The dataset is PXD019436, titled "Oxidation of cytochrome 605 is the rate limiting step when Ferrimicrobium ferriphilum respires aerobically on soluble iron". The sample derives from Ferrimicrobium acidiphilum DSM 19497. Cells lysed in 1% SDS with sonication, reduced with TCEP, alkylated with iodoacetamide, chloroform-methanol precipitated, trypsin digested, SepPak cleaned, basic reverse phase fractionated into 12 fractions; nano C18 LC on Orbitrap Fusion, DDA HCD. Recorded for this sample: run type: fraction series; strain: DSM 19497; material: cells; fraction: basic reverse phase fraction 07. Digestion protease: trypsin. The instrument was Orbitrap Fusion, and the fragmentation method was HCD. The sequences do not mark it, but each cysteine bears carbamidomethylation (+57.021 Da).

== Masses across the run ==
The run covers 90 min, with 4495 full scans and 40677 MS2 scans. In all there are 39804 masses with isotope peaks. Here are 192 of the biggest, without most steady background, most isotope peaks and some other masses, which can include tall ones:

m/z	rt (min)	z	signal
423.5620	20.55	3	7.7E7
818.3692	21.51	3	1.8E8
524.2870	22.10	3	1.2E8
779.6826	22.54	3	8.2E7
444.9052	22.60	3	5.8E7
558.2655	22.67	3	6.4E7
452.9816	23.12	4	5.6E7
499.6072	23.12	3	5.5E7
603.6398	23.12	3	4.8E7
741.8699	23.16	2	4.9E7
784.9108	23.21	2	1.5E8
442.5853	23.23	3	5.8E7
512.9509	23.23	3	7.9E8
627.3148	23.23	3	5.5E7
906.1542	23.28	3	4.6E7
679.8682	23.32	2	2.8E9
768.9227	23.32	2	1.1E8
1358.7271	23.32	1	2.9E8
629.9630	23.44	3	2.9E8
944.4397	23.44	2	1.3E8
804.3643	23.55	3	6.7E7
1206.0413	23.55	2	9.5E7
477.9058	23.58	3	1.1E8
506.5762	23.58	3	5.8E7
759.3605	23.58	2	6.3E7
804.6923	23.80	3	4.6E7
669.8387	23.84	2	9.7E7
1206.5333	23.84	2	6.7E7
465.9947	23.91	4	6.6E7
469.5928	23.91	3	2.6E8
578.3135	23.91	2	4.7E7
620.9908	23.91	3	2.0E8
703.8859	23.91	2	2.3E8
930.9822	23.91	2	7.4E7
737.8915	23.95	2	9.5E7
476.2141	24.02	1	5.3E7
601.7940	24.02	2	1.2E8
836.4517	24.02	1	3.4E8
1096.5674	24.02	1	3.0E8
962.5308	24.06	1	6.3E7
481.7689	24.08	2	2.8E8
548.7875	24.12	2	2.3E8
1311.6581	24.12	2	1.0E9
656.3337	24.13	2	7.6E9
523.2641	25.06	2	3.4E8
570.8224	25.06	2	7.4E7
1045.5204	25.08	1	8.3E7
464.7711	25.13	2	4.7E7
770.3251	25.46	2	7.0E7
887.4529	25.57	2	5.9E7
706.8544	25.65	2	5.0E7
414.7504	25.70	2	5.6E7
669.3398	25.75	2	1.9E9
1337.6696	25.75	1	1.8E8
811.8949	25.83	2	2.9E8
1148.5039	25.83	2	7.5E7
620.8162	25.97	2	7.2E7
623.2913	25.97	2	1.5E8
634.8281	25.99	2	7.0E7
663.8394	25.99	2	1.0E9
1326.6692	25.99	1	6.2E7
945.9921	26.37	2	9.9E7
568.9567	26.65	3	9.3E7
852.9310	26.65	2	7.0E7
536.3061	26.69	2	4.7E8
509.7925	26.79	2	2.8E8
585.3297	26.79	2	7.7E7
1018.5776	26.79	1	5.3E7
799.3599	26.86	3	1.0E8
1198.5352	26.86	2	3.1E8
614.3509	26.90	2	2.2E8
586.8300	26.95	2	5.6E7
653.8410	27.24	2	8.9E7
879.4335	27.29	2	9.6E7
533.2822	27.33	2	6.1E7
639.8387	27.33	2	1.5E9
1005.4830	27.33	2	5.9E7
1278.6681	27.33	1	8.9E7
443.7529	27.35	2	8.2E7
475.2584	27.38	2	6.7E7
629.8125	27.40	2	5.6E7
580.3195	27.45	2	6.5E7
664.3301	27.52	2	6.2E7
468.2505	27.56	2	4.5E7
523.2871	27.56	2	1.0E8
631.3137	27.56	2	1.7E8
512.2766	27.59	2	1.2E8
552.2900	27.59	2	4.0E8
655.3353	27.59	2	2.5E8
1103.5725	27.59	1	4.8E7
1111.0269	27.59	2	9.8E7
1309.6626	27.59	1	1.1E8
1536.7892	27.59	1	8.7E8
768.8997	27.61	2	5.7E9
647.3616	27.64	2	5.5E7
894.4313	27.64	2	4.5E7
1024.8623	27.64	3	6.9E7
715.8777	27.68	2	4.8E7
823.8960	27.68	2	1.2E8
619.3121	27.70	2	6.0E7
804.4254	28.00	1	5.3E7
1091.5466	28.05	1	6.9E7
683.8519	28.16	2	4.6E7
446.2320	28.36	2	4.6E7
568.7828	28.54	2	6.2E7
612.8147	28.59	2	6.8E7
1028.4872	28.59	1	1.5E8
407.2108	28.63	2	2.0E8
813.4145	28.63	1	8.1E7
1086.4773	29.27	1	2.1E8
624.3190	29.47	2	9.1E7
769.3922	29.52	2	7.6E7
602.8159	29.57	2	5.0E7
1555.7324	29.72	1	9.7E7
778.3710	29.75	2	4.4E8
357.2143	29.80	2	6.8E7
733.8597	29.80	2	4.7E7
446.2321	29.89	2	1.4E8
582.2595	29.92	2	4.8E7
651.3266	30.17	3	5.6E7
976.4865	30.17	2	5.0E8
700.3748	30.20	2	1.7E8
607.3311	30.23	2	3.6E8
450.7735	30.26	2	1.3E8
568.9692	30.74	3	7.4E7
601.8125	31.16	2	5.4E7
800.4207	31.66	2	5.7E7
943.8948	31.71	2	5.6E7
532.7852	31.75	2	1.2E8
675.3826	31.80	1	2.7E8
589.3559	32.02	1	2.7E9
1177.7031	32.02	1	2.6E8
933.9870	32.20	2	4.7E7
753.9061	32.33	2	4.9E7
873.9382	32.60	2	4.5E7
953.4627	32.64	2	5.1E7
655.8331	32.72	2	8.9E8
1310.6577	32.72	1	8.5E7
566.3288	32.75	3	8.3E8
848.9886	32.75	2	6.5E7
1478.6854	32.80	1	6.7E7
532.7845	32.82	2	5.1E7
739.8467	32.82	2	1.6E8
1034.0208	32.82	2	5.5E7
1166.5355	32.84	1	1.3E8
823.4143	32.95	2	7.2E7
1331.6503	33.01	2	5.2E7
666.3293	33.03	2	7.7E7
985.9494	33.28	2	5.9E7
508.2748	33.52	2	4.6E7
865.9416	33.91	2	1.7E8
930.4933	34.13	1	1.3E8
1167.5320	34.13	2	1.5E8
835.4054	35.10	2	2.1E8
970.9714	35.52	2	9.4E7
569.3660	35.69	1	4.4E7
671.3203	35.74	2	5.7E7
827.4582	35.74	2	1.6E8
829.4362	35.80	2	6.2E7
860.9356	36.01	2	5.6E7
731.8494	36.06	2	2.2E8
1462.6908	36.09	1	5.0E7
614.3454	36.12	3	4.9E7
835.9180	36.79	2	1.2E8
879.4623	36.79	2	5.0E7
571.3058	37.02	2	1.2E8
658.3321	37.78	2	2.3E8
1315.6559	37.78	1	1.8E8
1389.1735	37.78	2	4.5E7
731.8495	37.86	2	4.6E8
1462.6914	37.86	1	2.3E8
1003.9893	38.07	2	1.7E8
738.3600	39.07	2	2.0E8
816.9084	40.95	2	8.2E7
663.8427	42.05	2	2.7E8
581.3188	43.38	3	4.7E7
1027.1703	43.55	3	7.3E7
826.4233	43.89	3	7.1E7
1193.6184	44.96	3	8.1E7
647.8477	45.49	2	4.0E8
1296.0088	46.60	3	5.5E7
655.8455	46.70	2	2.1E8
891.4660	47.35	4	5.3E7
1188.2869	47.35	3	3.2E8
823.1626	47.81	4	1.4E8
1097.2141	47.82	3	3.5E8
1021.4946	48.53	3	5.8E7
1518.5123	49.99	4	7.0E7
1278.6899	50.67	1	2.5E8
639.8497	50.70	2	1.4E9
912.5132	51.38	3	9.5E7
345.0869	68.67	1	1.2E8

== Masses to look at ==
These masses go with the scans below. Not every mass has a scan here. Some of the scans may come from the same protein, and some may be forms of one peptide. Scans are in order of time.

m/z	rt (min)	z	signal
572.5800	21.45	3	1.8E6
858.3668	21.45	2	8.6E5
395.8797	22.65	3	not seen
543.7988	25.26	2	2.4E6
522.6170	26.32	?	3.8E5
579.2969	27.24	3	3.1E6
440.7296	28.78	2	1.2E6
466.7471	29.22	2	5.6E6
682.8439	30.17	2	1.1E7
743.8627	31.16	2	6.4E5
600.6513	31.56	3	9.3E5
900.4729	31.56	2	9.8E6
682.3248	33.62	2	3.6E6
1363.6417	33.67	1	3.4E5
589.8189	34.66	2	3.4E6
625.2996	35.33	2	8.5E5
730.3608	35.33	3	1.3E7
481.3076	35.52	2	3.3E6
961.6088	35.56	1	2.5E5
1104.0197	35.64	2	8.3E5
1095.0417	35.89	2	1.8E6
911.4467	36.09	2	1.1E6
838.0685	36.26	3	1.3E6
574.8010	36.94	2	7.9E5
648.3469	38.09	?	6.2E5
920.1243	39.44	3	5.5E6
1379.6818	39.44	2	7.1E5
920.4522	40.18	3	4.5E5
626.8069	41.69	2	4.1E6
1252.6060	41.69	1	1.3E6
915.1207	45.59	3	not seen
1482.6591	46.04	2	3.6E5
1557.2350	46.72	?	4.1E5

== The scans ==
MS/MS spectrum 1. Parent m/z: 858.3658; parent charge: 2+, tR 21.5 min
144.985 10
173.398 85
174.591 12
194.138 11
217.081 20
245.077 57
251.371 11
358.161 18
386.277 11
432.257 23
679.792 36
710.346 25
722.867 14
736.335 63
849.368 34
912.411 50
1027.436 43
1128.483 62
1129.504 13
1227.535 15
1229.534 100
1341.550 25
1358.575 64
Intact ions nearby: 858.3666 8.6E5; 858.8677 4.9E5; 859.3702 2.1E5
Potential peptides:
1. N(deam)EIETTDSDYDREK	90%
Fragment ions:
m/z 432.26: y3
m/z 710.35: y5
m/z 912.41: y7
m/z 1027.44: y8
m/z 1128.48: y9
m/z 1229.53: y10
m/z 1358.58: y11
m/z 679.79: y11^2
m/z 736.34: y12^2
m/z 245.08: b2
m/z 358.16: b3
m/z 1341.55: y11-NH3
m/z 217.08: a2
m/z 849.37: prec-H2O^2

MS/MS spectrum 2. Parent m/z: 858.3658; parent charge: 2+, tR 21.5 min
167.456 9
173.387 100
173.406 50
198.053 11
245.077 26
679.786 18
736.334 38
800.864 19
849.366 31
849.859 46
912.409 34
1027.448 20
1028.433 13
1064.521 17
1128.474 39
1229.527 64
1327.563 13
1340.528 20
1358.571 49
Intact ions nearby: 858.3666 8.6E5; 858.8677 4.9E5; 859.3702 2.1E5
Same precursor as scan 1 and at about the same time. Shared peaks include that scan's b2, y7, y8, y9, y10, y11, y11^2 and y12^2.
Potential peptides:
1. N(deam)EIETTDSDYDREK	90%
Fragment ions:
m/z 912.41: y7
m/z 1027.45: y8
m/z 1128.47: y9
m/z 1229.53: y10
m/z 1358.57: y11
m/z 679.79: y11^2
m/z 736.33: y12^2
m/z 800.86: y13^2
m/z 245.08: b2
m/z 849.37: prec-H2O^2
m/z 849.86: prec-NH3^2

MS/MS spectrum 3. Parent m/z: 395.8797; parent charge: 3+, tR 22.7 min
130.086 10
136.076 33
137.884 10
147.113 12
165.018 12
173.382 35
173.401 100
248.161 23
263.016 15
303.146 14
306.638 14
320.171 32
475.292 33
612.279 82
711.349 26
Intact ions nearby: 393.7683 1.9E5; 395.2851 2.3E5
Potential peptides:
1. YRYEVLNTK	99%
Fragment ions:
m/z 147.11: y1
m/z 248.16: y2
m/z 475.29: y4
m/z 320.17: b2
m/z 612.28: b4
m/z 306.64: b4^2
m/z 711.35: b5
m/z 130.09: y1-NH3
m/z 303.15: b2-NH3
m/z 136.08: imm Y

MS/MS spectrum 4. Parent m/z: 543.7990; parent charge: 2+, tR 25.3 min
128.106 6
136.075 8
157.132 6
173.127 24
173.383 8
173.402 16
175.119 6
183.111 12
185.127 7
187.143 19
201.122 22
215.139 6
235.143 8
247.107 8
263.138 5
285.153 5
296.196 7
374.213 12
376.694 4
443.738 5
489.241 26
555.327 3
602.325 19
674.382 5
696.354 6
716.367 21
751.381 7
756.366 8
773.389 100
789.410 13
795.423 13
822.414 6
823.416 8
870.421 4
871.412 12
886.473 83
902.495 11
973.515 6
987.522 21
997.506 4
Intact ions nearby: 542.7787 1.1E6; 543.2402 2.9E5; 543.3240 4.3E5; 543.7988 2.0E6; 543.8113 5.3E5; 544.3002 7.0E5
Potential peptides:
1. VTLGNLDAQR	99%
Fragment ions:
m/z 175.12: y1
m/z 374.21: y3
m/z 489.24: y4
m/z 602.33: y5
m/z 716.37: y6
m/z 773.39: y7
m/z 886.47: y8
m/z 443.74: y8^2
m/z 987.52: y9
m/z 201.12: b2
m/z 756.37: y7-NH3
m/z 183.11: b2-H2O
m/z 296.20: b3-H2O
m/z 696.35: b7-NH3
m/z 173.13: a2
m/z 187.14: int TL-CO
m/z 215.14: int TL
m/z 285.15: int LGN

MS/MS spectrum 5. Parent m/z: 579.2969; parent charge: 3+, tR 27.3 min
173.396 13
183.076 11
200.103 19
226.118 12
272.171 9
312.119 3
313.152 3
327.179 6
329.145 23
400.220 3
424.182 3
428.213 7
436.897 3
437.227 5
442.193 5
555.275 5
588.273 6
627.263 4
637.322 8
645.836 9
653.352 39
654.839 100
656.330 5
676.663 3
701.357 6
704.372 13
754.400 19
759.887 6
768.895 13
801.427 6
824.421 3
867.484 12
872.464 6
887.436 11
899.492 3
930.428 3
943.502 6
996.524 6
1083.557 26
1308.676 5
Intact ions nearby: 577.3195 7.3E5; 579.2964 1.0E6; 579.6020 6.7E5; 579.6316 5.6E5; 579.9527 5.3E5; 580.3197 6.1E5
Potential peptides:
1. AQEVPQSELTPFHPR	99%
Fragment ions:
m/z 272.17: y2
m/z 653.35: y5
m/z 327.18: y5^2
m/z 754.40: y6
m/z 867.48: y7
m/z 996.52: y8
m/z 1083.56: y9
m/z 1308.68: y11
m/z 654.84: y11^2
m/z 704.37: y12^2
m/z 768.90: y13^2
m/z 200.10: b2
m/z 329.15: b3
m/z 428.21: b4
m/z 645.84: y11-H2O^2
m/z 759.89: y13-H2O^2
m/z 183.08: b2-NH3
m/z 312.12: b3-NH3
m/z 400.22: a4
m/z 226.12: int PQ
m/z 313.15: int PQS
m/z 442.19: int PQSE
m/z 555.28: int PQSEL

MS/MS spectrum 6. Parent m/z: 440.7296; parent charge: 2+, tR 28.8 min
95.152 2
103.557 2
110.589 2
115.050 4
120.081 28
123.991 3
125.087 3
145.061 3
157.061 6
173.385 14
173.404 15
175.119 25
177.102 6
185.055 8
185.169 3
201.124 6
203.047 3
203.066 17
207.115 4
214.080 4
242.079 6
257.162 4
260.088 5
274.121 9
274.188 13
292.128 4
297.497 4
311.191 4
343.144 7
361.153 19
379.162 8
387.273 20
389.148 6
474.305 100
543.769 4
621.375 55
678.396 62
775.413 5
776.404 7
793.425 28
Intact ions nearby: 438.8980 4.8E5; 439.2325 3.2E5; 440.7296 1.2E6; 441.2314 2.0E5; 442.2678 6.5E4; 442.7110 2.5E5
Potential peptides:
1. SN(deam)GFSLVR	99%
Fragment ions:
m/z 175.12: y1
m/z 274.19: y2
m/z 387.27: y3
m/z 474.31: y4
m/z 621.38: y5
m/z 311.19: y5^2
m/z 678.40: y6
m/z 793.43: y7
m/z 203.07: b2
m/z 260.09: b3
m/z 257.16: y2-NH3
m/z 775.41: y7-H2O
m/z 185.06: b2-H2O
m/z 242.08: b3-H2O
m/z 389.15: b4-H2O
m/z 201.12: int SL
m/z 274.12: int GFS-H2O
m/z 292.13: int GFS
m/z 120.08: imm F

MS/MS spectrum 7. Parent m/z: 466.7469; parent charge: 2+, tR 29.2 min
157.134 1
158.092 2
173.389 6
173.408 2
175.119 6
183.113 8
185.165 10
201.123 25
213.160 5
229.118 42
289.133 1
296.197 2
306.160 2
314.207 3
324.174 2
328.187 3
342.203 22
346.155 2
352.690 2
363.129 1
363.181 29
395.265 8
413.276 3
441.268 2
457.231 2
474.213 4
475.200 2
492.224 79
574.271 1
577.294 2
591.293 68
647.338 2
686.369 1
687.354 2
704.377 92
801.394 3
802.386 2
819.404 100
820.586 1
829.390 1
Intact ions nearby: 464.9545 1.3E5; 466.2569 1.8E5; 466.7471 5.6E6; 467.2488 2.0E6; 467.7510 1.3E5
Potential peptides:
1. IDLVEGMR	99%
Fragment ions:
m/z 175.12: y1
m/z 306.16: y2
m/z 363.18: y3
m/z 492.22: y4
m/z 591.29: y5
m/z 704.38: y6
m/z 352.69: y6^2
m/z 819.40: y7
m/z 229.12: b2
m/z 342.20: b3
m/z 441.27: b4
m/z 158.09: y1-NH3
m/z 289.13: y2-NH3
m/z 346.16: y3-NH3
m/z 474.21: y4-H2O
m/z 475.20: y4-NH3
m/z 574.27: y5-NH3
m/z 686.37: y6-H2O
m/z 687.35: y6-NH3
m/z 801.39: y7-H2O
m/z 201.12: a2
m/z 314.21: a3
m/z 413.28: a4
m/z 185.17: int LV-CO
m/z 213.16: int LV
m/z 328.19: int DLV
m/z 457.23: int DLVE

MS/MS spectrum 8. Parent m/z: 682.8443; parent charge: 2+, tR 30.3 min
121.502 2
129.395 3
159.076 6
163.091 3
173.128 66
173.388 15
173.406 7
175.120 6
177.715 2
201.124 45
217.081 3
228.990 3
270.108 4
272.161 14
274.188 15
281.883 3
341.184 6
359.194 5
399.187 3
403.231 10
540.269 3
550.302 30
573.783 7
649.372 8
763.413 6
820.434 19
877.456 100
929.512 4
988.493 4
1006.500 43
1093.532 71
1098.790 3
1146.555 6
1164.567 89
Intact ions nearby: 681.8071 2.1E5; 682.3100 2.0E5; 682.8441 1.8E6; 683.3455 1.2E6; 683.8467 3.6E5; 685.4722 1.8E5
Potential peptides:
1. SIASEGGNVFEVR	99%
Fragment ions:
m/z 175.12: y1
m/z 274.19: y2
m/z 403.23: y3
m/z 550.30: y4
m/z 649.37: y5
m/z 763.41: y6
m/z 820.43: y7
m/z 877.46: y8
m/z 1006.50: y9
m/z 1093.53: y10
m/z 1164.57: y11
m/z 201.12: b2
m/z 272.16: b3
m/z 359.19: b4
m/z 988.49: y9-H2O
m/z 1146.56: y11-H2O
m/z 573.78: y11-H2O^2
m/z 341.18: b4-H2O
m/z 173.13: a2
m/z 159.08: int AS
m/z 217.08: int SE

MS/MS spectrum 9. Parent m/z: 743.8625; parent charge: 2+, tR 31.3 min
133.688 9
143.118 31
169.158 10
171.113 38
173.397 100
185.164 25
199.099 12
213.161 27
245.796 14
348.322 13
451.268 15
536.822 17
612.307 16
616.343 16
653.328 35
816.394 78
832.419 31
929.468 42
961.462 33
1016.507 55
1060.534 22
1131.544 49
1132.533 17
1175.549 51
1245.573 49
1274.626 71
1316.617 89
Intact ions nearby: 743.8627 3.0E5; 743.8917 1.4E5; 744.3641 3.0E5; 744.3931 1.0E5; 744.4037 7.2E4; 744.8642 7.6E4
Potential peptides:
1. AVANN(deam)SLYDSYIR	95%
Fragment ions:
m/z 451.27: y3
m/z 653.33: y5
m/z 816.39: y6
m/z 929.47: y7
m/z 1016.51: y8
m/z 1131.54: y9
m/z 1245.57: y10
m/z 1316.62: y11
m/z 171.11: b2
m/z 143.12: a2

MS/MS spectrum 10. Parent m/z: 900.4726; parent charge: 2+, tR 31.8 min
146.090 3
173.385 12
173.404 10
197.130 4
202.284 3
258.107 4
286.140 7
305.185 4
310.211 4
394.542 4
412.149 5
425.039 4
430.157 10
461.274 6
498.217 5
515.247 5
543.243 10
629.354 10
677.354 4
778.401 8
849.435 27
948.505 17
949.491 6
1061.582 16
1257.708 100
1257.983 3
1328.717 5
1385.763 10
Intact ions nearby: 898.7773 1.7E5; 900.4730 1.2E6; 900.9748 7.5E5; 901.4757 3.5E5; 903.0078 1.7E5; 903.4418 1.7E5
Potential peptides:
1. LGDEGAPVLVATTDGVGTK	99%
Fragment ions:
m/z 305.19: y3
m/z 461.27: y5
m/z 677.35: y7
m/z 778.40: y8
m/z 849.44: y9
m/z 948.51: y10
m/z 1061.58: y11
m/z 1257.71: y13
m/z 629.35: y13^2
m/z 1328.72: y14
m/z 1385.76: y15
m/z 286.14: b3
m/z 543.24: b6
m/z 515.25: a6
m/z 197.13: int PV
m/z 310.21: int PVL

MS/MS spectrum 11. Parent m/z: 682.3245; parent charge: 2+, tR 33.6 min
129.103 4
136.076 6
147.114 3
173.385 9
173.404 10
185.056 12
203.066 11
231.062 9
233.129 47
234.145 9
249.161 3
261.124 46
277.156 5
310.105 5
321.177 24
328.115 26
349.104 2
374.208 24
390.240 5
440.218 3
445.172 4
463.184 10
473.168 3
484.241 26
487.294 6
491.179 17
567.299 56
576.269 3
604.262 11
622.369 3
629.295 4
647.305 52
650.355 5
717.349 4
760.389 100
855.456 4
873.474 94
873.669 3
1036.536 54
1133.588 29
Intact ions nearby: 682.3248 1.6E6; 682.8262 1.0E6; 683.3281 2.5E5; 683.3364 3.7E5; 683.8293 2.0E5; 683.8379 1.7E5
Potential peptides:
1. DDPYILYYSSK	99%
Fragment ions:
m/z 147.11: y1
m/z 234.15: y2
m/z 321.18: y3
m/z 484.24: y4
m/z 647.31: y5
m/z 760.39: y6
m/z 873.47: y7
m/z 1036.54: y8
m/z 1133.59: y9
m/z 567.30: y9^2
m/z 231.06: b2
m/z 328.12: b3
m/z 491.18: b4
m/z 604.26: b5
m/z 717.35: b6
m/z 129.10: y1-H2O
m/z 629.30: y5-H2O
m/z 855.46: y7-H2O
m/z 310.11: b3-H2O
m/z 473.17: b4-H2O
m/z 203.07: a2
m/z 463.18: a4
m/z 576.27: a5
m/z 233.13: int PY-CO
m/z 249.16: int YI-CO
m/z 261.12: int PY
m/z 277.16: int YI
m/z 374.21: int PYI
m/z 390.24: int YIL
m/z 440.22: int LYY
m/z 487.29: int PYIL
m/z 650.36: int PYILY
m/z 136.08: imm Y

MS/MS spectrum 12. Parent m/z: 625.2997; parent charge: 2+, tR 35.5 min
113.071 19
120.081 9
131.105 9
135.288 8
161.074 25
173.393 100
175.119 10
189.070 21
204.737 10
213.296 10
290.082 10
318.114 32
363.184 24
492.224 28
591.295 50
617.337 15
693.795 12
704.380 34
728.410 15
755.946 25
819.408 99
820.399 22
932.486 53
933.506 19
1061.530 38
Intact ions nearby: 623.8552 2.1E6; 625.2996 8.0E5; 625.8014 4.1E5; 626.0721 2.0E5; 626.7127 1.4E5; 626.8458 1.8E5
Compared with scan 7, this peptide measures about 317.11 Da heavier. Shared peaks include scan 7's y1, y3, y4, y5, y6 and y7.
Potential peptides:
1. GMEIDLVEGMR	99%
Fragment ions:
m/z 175.12: y1
m/z 363.18: y3
m/z 492.22: y4
m/z 591.30: y5
m/z 704.38: y6
m/z 819.41: y7
m/z 932.49: y8
m/z 1061.53: y9
m/z 189.07: b2
m/z 318.11: b3
m/z 161.07: a2

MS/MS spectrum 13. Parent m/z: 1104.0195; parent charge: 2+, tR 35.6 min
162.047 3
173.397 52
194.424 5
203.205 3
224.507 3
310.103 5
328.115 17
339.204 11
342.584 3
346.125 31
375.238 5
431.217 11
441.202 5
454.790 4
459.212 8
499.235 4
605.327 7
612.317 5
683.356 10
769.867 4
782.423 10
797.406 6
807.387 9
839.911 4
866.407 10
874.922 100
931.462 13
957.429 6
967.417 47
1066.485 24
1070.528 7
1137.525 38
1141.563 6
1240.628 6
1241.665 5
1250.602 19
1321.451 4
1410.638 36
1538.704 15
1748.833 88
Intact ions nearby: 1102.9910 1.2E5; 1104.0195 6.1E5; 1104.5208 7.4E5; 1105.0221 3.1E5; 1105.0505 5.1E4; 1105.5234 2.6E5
Potential peptides:
1. ESEIPLQCLAVCSDTEVTR	99%
Fragment ions:
m/z 375.24: y3
m/z 605.33: y5
m/z 807.39: y7
m/z 967.42: y8
m/z 1066.49: y9
m/z 1137.53: y10
m/z 1250.60: y11
m/z 1410.64: y12
m/z 1538.70: y13
m/z 1748.83: y15
m/z 874.92: y15^2
m/z 931.46: y16^2
m/z 346.13: b3
m/z 459.21: b4
m/z 797.41: b7
m/z 957.43: b8
m/z 1070.53: b9
m/z 1141.56: b10
m/z 1240.63: b11
m/z 866.41: y15-NH3^2
m/z 328.12: b3-H2O
m/z 441.20: b4-H2O
m/z 431.22: a4
m/z 339.20: int PLQ
m/z 499.24: int PLQC
m/z 612.32: int PLQCL
m/z 683.36: int PLQCLA

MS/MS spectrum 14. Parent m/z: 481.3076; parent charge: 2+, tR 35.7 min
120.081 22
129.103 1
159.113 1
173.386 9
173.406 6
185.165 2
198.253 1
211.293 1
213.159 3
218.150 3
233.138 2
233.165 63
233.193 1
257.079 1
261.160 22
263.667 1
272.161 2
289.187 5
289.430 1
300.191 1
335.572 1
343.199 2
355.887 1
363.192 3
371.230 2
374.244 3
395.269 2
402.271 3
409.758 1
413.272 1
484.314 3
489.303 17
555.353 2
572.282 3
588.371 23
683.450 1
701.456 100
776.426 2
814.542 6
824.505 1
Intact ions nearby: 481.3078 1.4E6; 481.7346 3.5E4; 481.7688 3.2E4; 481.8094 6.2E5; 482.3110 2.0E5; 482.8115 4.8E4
Potential peptides:
1. FILVSLAAK	99%
Fragment ions:
m/z 218.15: y2
m/z 289.19: y3
m/z 402.27: y4
m/z 489.30: y5
m/z 588.37: y6
m/z 701.46: y7
m/z 814.54: y8
m/z 261.16: b2
m/z 374.24: b3
m/z 129.10: y1-H2O
m/z 272.16: y3-NH3
m/z 683.45: y7-H2O
m/z 233.17: a2
m/z 185.17: int LV-CO
m/z 213.16: int LV
m/z 300.19: int LVS
m/z 343.20: int SLAA
m/z 371.23: int VSLA
m/z 120.08: imm F

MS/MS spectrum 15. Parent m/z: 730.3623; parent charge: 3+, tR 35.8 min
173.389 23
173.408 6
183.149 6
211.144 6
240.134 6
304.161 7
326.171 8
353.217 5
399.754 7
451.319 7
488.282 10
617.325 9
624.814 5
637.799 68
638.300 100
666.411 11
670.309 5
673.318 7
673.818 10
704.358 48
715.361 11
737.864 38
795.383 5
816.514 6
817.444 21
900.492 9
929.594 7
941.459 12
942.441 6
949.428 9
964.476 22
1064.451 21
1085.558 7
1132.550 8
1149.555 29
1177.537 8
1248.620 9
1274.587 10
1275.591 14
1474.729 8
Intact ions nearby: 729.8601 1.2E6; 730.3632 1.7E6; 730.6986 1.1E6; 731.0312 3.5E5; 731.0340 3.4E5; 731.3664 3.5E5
Potential peptides:
1. VASISAADPEVGQM(ox)ISEAIER	99%
Fragment ions:
m/z 304.16: y2
m/z 488.28: y4
m/z 617.33: y5
m/z 704.36: y6
m/z 817.44: y7
m/z 964.48: y8
m/z 1149.56: y10
m/z 1248.62: y11
m/z 624.81: y11^2
m/z 1474.73: y13
m/z 737.86: y13^2
m/z 795.38: y14^2
m/z 715.36: b8
m/z 941.46: b10
m/z 1085.56: y10-CH4SO
m/z 240.13: b3-H2O
m/z 353.22: b4-H2O
m/z 326.17: int PEV

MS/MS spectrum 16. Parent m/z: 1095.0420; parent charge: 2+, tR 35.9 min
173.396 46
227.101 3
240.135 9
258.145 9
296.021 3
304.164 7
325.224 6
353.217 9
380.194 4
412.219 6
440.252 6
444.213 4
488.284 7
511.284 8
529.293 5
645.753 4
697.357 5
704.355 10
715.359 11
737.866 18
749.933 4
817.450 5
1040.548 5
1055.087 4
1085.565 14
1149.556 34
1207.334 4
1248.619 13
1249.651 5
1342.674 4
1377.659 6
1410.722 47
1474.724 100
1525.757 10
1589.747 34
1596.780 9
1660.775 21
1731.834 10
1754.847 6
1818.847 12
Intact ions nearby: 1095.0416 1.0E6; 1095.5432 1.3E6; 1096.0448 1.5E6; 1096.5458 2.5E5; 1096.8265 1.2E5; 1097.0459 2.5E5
The same neutral mass as scan 15, in a different charge state and at about the same time. Shared peaks include that scan's y2, y4, y6, y7, y10, y11, y13 and y13^2.
Potential peptides:
1. VASISAADPEVGQM(ox)ISEAIER	99%
Fragment ions:
m/z 304.16: y2
m/z 488.28: y4
m/z 704.36: y6
m/z 817.45: y7
m/z 1149.56: y10
m/z 1248.62: y11
m/z 1377.66: y12
m/z 1474.72: y13
m/z 737.87: y13^2
m/z 1589.75: y14
m/z 1660.78: y15
m/z 1731.83: y16
m/z 1818.85: y17
m/z 258.15: b3
m/z 529.29: b6
m/z 715.36: b8
m/z 1085.57: y10-CH4SO
m/z 1410.72: y13-CH4SO
m/z 1525.76: y14-CH4SO
m/z 1596.78: y15-CH4SO
m/z 240.14: b3-H2O
m/z 353.22: b4-H2O
m/z 440.25: b5-H2O
m/z 511.28: b6-H2O
m/z 697.36: b8-H2O
m/z 1754.85: b18-H2O
m/z 227.10: int PE

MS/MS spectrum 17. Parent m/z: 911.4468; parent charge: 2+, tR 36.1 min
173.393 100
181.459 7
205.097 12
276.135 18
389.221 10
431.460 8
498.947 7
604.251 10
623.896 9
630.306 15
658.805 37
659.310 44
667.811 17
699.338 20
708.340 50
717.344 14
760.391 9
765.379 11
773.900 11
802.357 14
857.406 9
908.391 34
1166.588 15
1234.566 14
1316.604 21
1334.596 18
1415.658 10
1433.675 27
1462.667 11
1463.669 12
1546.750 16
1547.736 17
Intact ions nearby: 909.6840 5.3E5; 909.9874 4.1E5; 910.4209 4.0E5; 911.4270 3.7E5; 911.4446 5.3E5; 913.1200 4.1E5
Potential peptides:
1. KTDDVAGDGTTTATVLAW	90%
Fragment ions:
m/z 205.10: y1
m/z 276.14: y2
m/z 389.22: y3
m/z 630.31: b6
m/z 802.36: b8
m/z 1334.60: b14
m/z 667.81: b14^2
m/z 1433.68: b15
m/z 717.34: b15^2
m/z 1546.75: b16
m/z 1316.60: b14-H2O
m/z 658.81: b14-H2O^2
m/z 1415.66: b15-H2O
m/z 708.34: b15-H2O^2
m/z 765.38: b16-NH3^2
m/z 659.31: b14-H2O^2 M+1

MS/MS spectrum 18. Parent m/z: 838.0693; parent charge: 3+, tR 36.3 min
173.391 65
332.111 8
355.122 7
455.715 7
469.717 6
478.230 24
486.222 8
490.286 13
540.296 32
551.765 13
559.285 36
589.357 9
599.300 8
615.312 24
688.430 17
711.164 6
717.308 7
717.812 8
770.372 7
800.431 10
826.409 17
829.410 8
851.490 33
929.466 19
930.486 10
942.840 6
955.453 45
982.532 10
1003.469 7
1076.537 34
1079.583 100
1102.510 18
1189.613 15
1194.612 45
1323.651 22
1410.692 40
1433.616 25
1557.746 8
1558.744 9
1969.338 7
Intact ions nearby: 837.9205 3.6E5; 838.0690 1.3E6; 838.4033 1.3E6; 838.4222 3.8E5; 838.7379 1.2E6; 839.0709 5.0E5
Potential peptides:
1. SGIKNDPNEFSEDPMYVVELTK	99%
Fragment ions:
m/z 490.29: y4
m/z 589.36: y5
m/z 688.43: y6
m/z 851.49: y7
m/z 982.53: y8
m/z 1079.58: y9
m/z 540.30: y9^2
m/z 1194.61: y10
m/z 1323.65: y11
m/z 1410.69: y12
m/z 1557.75: y13
m/z 615.31: b6
m/z 826.41: b8
m/z 955.45: b9
m/z 478.23: b9^2
m/z 1102.51: b10
m/z 551.77: b10^2
m/z 1433.62: b13
m/z 717.31: b13^2
m/z 770.37: y13-H2O^2
m/z 469.72: b9-NH3^2
m/z 332.11: int SED
m/z 717.81: b13^2 M+1
m/z 1558.74: y13 M+1

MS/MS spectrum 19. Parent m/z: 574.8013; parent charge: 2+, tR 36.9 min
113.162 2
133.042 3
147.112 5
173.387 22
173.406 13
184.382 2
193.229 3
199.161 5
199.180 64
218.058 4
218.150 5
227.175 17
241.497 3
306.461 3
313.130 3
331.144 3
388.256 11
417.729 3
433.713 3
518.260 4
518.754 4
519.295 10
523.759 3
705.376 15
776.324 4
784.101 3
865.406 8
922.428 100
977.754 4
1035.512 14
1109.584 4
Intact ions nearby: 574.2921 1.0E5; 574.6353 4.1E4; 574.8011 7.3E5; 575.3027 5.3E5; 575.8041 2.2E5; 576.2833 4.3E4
Potential peptides:
1. LLGCWMGLAK	99%
Fragment ions:
m/z 147.11: y1
m/z 218.15: y2
m/z 388.26: y4
m/z 519.30: y5
m/z 705.38: y6
m/z 865.41: y7
m/z 922.43: y8
m/z 1035.51: y9
m/z 518.26: y9^2
m/z 227.18: b2
m/z 199.18: a2
m/z 218.06: int GC
m/z 331.14: int LGC
m/z 133.04: imm C(cam)

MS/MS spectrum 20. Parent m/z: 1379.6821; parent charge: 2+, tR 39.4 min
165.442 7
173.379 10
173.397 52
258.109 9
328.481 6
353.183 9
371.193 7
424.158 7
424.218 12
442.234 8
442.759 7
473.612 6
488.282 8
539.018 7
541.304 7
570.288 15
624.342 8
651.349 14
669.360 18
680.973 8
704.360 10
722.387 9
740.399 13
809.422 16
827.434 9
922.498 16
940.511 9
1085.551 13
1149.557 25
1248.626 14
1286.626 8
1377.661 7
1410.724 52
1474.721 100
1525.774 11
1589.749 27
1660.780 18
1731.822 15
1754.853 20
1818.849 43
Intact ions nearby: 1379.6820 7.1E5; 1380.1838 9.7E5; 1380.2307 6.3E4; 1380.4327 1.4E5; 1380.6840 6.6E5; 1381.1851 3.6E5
Relative to scan 16, this peptide measures about 569.28 Da heavier. Recurring here: that scan's y10, y11, y12, y13, y14, y15, y16 and y17. Shifted by that mass: scan 16's b3 to 827.43 (b8 here).
Potential peptides:
1. EQIAQVASISAADPEVGQM(ox)ISEAIER	99%
Fragment ions:
m/z 488.28: y4
m/z 704.36: y6
m/z 1149.56: y10
m/z 1248.63: y11
m/z 1377.66: y12
m/z 1474.72: y13
m/z 1589.75: y14
m/z 1660.78: y15
m/z 1731.82: y16
m/z 1818.85: y17
m/z 258.11: b2
m/z 371.19: b3
m/z 442.23: b4
m/z 570.29: b5
m/z 669.36: b6
m/z 740.40: b7
m/z 827.43: b8
m/z 940.51: b9
m/z 1410.72: y13-CH4SO
m/z 1754.85: y17-CH4SO
m/z 353.18: b3-H2O
m/z 424.22: b4-H2O
m/z 651.35: b6-H2O
m/z 722.39: b7-H2O
m/z 809.42: b8-H2O
m/z 922.50: b9-H2O

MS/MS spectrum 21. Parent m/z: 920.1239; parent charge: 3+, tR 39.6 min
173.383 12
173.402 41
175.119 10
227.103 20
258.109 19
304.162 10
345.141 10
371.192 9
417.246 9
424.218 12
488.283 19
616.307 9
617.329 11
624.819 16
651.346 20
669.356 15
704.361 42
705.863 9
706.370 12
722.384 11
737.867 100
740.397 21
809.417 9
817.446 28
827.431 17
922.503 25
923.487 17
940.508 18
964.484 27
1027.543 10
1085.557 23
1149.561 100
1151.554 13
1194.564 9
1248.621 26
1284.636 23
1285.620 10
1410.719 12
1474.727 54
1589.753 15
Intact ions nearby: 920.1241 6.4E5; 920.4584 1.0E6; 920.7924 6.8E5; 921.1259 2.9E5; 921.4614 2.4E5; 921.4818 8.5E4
The same neutral mass as scan 20, in a different charge state and at about the same time. Recurring here: that scan's b8, b9, y4, y6, y10, y11, y13 and y14.
Potential peptides:
1. EQIAQVASISAADPEVGQM(ox)ISEAIER	99%
Fragment ions:
m/z 175.12: y1
m/z 304.16: y2
m/z 417.25: y3
m/z 488.28: y4
m/z 617.33: y5
m/z 704.36: y6
m/z 817.45: y7
m/z 964.48: y8
m/z 1149.56: y10
m/z 1248.62: y11
m/z 624.82: y11^2
m/z 1474.73: y13
m/z 737.87: y13^2
m/z 1589.75: y14
m/z 258.11: b2
m/z 371.19: b3
m/z 669.36: b6
m/z 740.40: b7
m/z 827.43: b8
m/z 940.51: b9
m/z 1027.54: b10
m/z 1284.64: b13
m/z 1085.56: y10-CH4SO
m/z 616.31: y11-NH3^2
m/z 1410.72: y13-CH4SO
m/z 705.86: y13-CH4SO^2
m/z 424.22: b4-H2O
m/z 651.35: b6-H2O
m/z 722.38: b7-H2O
m/z 809.42: b8-H2O
m/z 922.50: b9-H2O
m/z 923.49: b9-NH3
m/z 227.10: int PE
m/z 345.14: int SAAD
m/z 706.37: y13-CH4SO^2 M+1

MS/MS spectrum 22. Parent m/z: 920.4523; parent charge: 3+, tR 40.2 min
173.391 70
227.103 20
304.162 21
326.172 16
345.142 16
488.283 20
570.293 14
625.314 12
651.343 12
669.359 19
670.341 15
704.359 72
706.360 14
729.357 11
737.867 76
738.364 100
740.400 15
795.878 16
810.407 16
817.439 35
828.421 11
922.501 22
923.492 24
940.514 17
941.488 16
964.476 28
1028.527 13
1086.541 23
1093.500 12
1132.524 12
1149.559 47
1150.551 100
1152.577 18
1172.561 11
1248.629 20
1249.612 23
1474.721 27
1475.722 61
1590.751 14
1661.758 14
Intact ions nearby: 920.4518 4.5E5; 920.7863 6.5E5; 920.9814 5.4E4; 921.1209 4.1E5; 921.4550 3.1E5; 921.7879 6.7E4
Against scan 21, this peptide measures about 0.99 Da heavier. The peaks in common include that scan's b6, b7, b9, y2, y4, y6, y7 and y8. Shifted by that mass, divided by the ion's charge: that scan's y10 to 1150.55, y11 to 1249.61, y11^2 to 625.31, y13 to 1475.72, y13^2 to 738.36.
Potential peptides:
1. EQIAQVASISAADPEVGQ(deam)M(ox)ISEAIER	75%
2. other	25%
Fragment ions:
m/z 304.16: y2
m/z 488.28: y4
m/z 704.36: y6
m/z 817.44: y7
m/z 964.48: y8
m/z 1093.50: y9
m/z 1150.55: y10
m/z 1249.61: y11
m/z 625.31: y11^2
m/z 1475.72: y13
m/z 738.36: y13^2
m/z 1590.75: y14
m/z 795.88: y14^2
m/z 1661.76: y15
m/z 570.29: b5
m/z 669.36: b6
m/z 740.40: b7
m/z 940.51: b9
m/z 1132.52: y10-H2O
m/z 706.36: y13-CH4SO^2
m/z 729.36: y13-H2O^2
m/z 1086.54: y21-H2O^2
m/z 651.34: b6-H2O
m/z 810.41: b8-NH3
m/z 922.50: b9-H2O
m/z 923.49: b9-NH3
m/z 1152.58: b12-NH3
m/z 227.10: int PE
m/z 326.17: int PEV
m/z 345.14: int SAAD

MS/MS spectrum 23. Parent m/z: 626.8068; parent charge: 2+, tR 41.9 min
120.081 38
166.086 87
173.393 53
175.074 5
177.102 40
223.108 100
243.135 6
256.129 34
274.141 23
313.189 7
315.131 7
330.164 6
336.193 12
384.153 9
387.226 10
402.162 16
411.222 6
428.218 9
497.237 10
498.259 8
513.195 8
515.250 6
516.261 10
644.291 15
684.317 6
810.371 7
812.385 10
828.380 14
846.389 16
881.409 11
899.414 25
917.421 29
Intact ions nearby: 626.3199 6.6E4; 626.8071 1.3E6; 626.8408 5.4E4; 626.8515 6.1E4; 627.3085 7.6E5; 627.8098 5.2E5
Potential peptides:
1. SSVLESDAGALGF	99%
Fragment ions:
m/z 166.09: y1
m/z 223.11: y2
m/z 336.19: y3
m/z 175.07: b2
m/z 274.14: b3
m/z 387.23: b4
m/z 516.26: b5
m/z 846.39: b9
m/z 917.42: b10
m/z 256.13: b3-H2O
m/z 498.26: b5-H2O
m/z 828.38: b9-H2O
m/z 899.41: b10-H2O
m/z 243.14: int LE
m/z 313.19: int AGAL
m/z 315.13: int DAGA
m/z 330.16: int LES
m/z 120.08: imm F

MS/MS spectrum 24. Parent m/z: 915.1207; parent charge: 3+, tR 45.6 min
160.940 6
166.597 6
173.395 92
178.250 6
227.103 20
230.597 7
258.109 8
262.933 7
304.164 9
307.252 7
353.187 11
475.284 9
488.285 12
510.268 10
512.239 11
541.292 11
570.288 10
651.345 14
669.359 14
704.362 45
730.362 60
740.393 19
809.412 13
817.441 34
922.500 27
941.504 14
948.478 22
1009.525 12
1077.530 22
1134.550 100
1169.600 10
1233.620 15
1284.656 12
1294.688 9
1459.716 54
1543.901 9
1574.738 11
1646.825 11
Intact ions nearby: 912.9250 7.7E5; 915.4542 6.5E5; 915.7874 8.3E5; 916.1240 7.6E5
Compared with scan 20, the neutral mass is about 15.01 Da lighter. Recurring here: that scan's b2, b5, b6, b7, y4 and y6. Shifted by that mass: that scan's y10 to 1134.55, y11 to 1233.62, y13 to 1459.72, y14 to 1574.74.
Potential peptides:
1. EQIAQVASISAADPEVGQ(deam)MISEAIER	99%
Fragment ions:
m/z 304.16: y2
m/z 488.29: y4
m/z 704.36: y6
m/z 817.44: y7
m/z 948.48: y8
m/z 1077.53: y9
m/z 1134.55: y10
m/z 1233.62: y11
m/z 1459.72: y13
m/z 730.36: y13^2
m/z 1574.74: y14
m/z 258.11: b2
m/z 570.29: b5
m/z 669.36: b6
m/z 740.39: b7
m/z 1169.60: b12
m/z 1284.66: b13
m/z 353.19: b3-H2O
m/z 651.35: b6-H2O
m/z 809.41: b8-H2O
m/z 922.50: b9-H2O
m/z 1009.53: b10-H2O
m/z 227.10: int PE
m/z 512.24: int PEVGQ(deam)

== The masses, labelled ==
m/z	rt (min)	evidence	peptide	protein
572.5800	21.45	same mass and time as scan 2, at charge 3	N(deam)EIETTDSDYDREK	groL2
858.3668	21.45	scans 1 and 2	N(deam)EIETTDSDYDREK	groL2
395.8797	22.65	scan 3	YRYEVLNTK	Type I restriction enzyme EcoKI subunit R (A0A0D8FT05)
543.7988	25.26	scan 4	VTLGNLDAQR	gmd
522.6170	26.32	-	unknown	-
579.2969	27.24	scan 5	AQEVPQSELTPFHPR	gmd
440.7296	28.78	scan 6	SN(deam)GFSLVR	purM
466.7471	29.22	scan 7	IDLVEGMR	groL2
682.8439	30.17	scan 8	SIASEGGNVFEVR	Type I restriction enzyme EcoKI subunit R (A0A0D8FT05)
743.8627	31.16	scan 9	AVANN(deam)SLYDSYIR	Type I restriction enzyme EcoKI subunit R (A0A0D8FT05)
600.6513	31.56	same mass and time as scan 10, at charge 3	LGDEGAPVLVATTDGVGTK	purM
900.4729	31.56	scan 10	LGDEGAPVLVATTDGVGTK	purM
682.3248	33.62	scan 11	DDPYILYYSSK	groL2
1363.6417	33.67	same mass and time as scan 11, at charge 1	DDPYILYYSSK	groL2
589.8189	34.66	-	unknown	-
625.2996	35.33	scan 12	GMEIDLVEGMR	groL2
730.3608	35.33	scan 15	VASISAADPEVGQM(ox)ISEAIER	groL2
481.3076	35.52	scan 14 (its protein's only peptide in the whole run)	FILVSLAAK	rpoZ (rests on one peptide)
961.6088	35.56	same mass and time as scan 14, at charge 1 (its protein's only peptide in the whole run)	FILVSLAAK	rpoZ (rests on one peptide)
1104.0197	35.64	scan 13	ESEIPLQCLAVCSDTEVTR	Type I restriction enzyme EcoKI subunit R (A0A0D8FT05)
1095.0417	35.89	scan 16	VASISAADPEVGQM(ox)ISEAIER	groL2
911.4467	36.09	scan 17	KTDDVAGDGTTTATVLAW	groL2
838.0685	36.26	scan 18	SGIKNDPNEFSEDPMYVVELTK	Type I restriction enzyme EcoKI subunit R (A0A0D8FT05)
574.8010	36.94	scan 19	LLGCWMGLAK	Type I restriction enzyme EcoKI subunit R (A0A0D8FT05)
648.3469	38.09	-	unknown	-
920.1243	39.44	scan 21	EQIAQVASISAADPEVGQM(ox)ISEAIER	groL2
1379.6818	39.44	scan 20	EQIAQVASISAADPEVGQM(ox)ISEAIER	groL2
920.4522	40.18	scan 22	EQIAQVASISAADPEVGQ(deam)M(ox)ISEAIER (uncertain)	groL2, if the peptide is right
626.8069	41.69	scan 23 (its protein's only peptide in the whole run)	SSVLESDAGALGF	Lipoprotein LpqB (A0A0D8FWJ0) (rests on one peptide)
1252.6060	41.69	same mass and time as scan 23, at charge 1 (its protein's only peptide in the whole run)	SSVLESDAGALGF	Lipoprotein LpqB (A0A0D8FWJ0) (rests on one peptide)
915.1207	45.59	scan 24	EQIAQVASISAADPEVGQ(deam)MISEAIER	groL2
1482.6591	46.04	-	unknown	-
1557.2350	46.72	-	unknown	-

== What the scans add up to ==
- Scans 1, 2, 7, 11, 12, 15, 16, 17, 20, 21 and 24: 7 peptides of Chaperonin GroEL (groL2, A0A0D8FWT3). These scans cover residues 79-96, 141-166, 182-192, 214-224 and 349-362 of its 541 residues. Scan 22 may belong here too.
- Scans 3, 8, 9, 13, 18 and 19: 6 peptides of Type I restriction enzyme EcoKI subunit R (FEAC_19760, A0A0D8FT05). These scans cover residues 235-253, 446-455, 1028-1040, 1100-1112, 1356-1364 and 1544-1565 of its 1589 residues.
- Scans 4 and 5: 2 peptides of GDP-mannose 4,6-dehydratase (gmd, A0A0D8FTD5). These scans cover residues 132-146 and 208-217 of its 324 residues.
- Scans 6 and 10: 2 peptides of Phosphoribosylformylglycinamidine cyclo-ligase (purM, A0A0D8FWI1). These scans cover residues 45-63 and 184-191 of its 334 residues.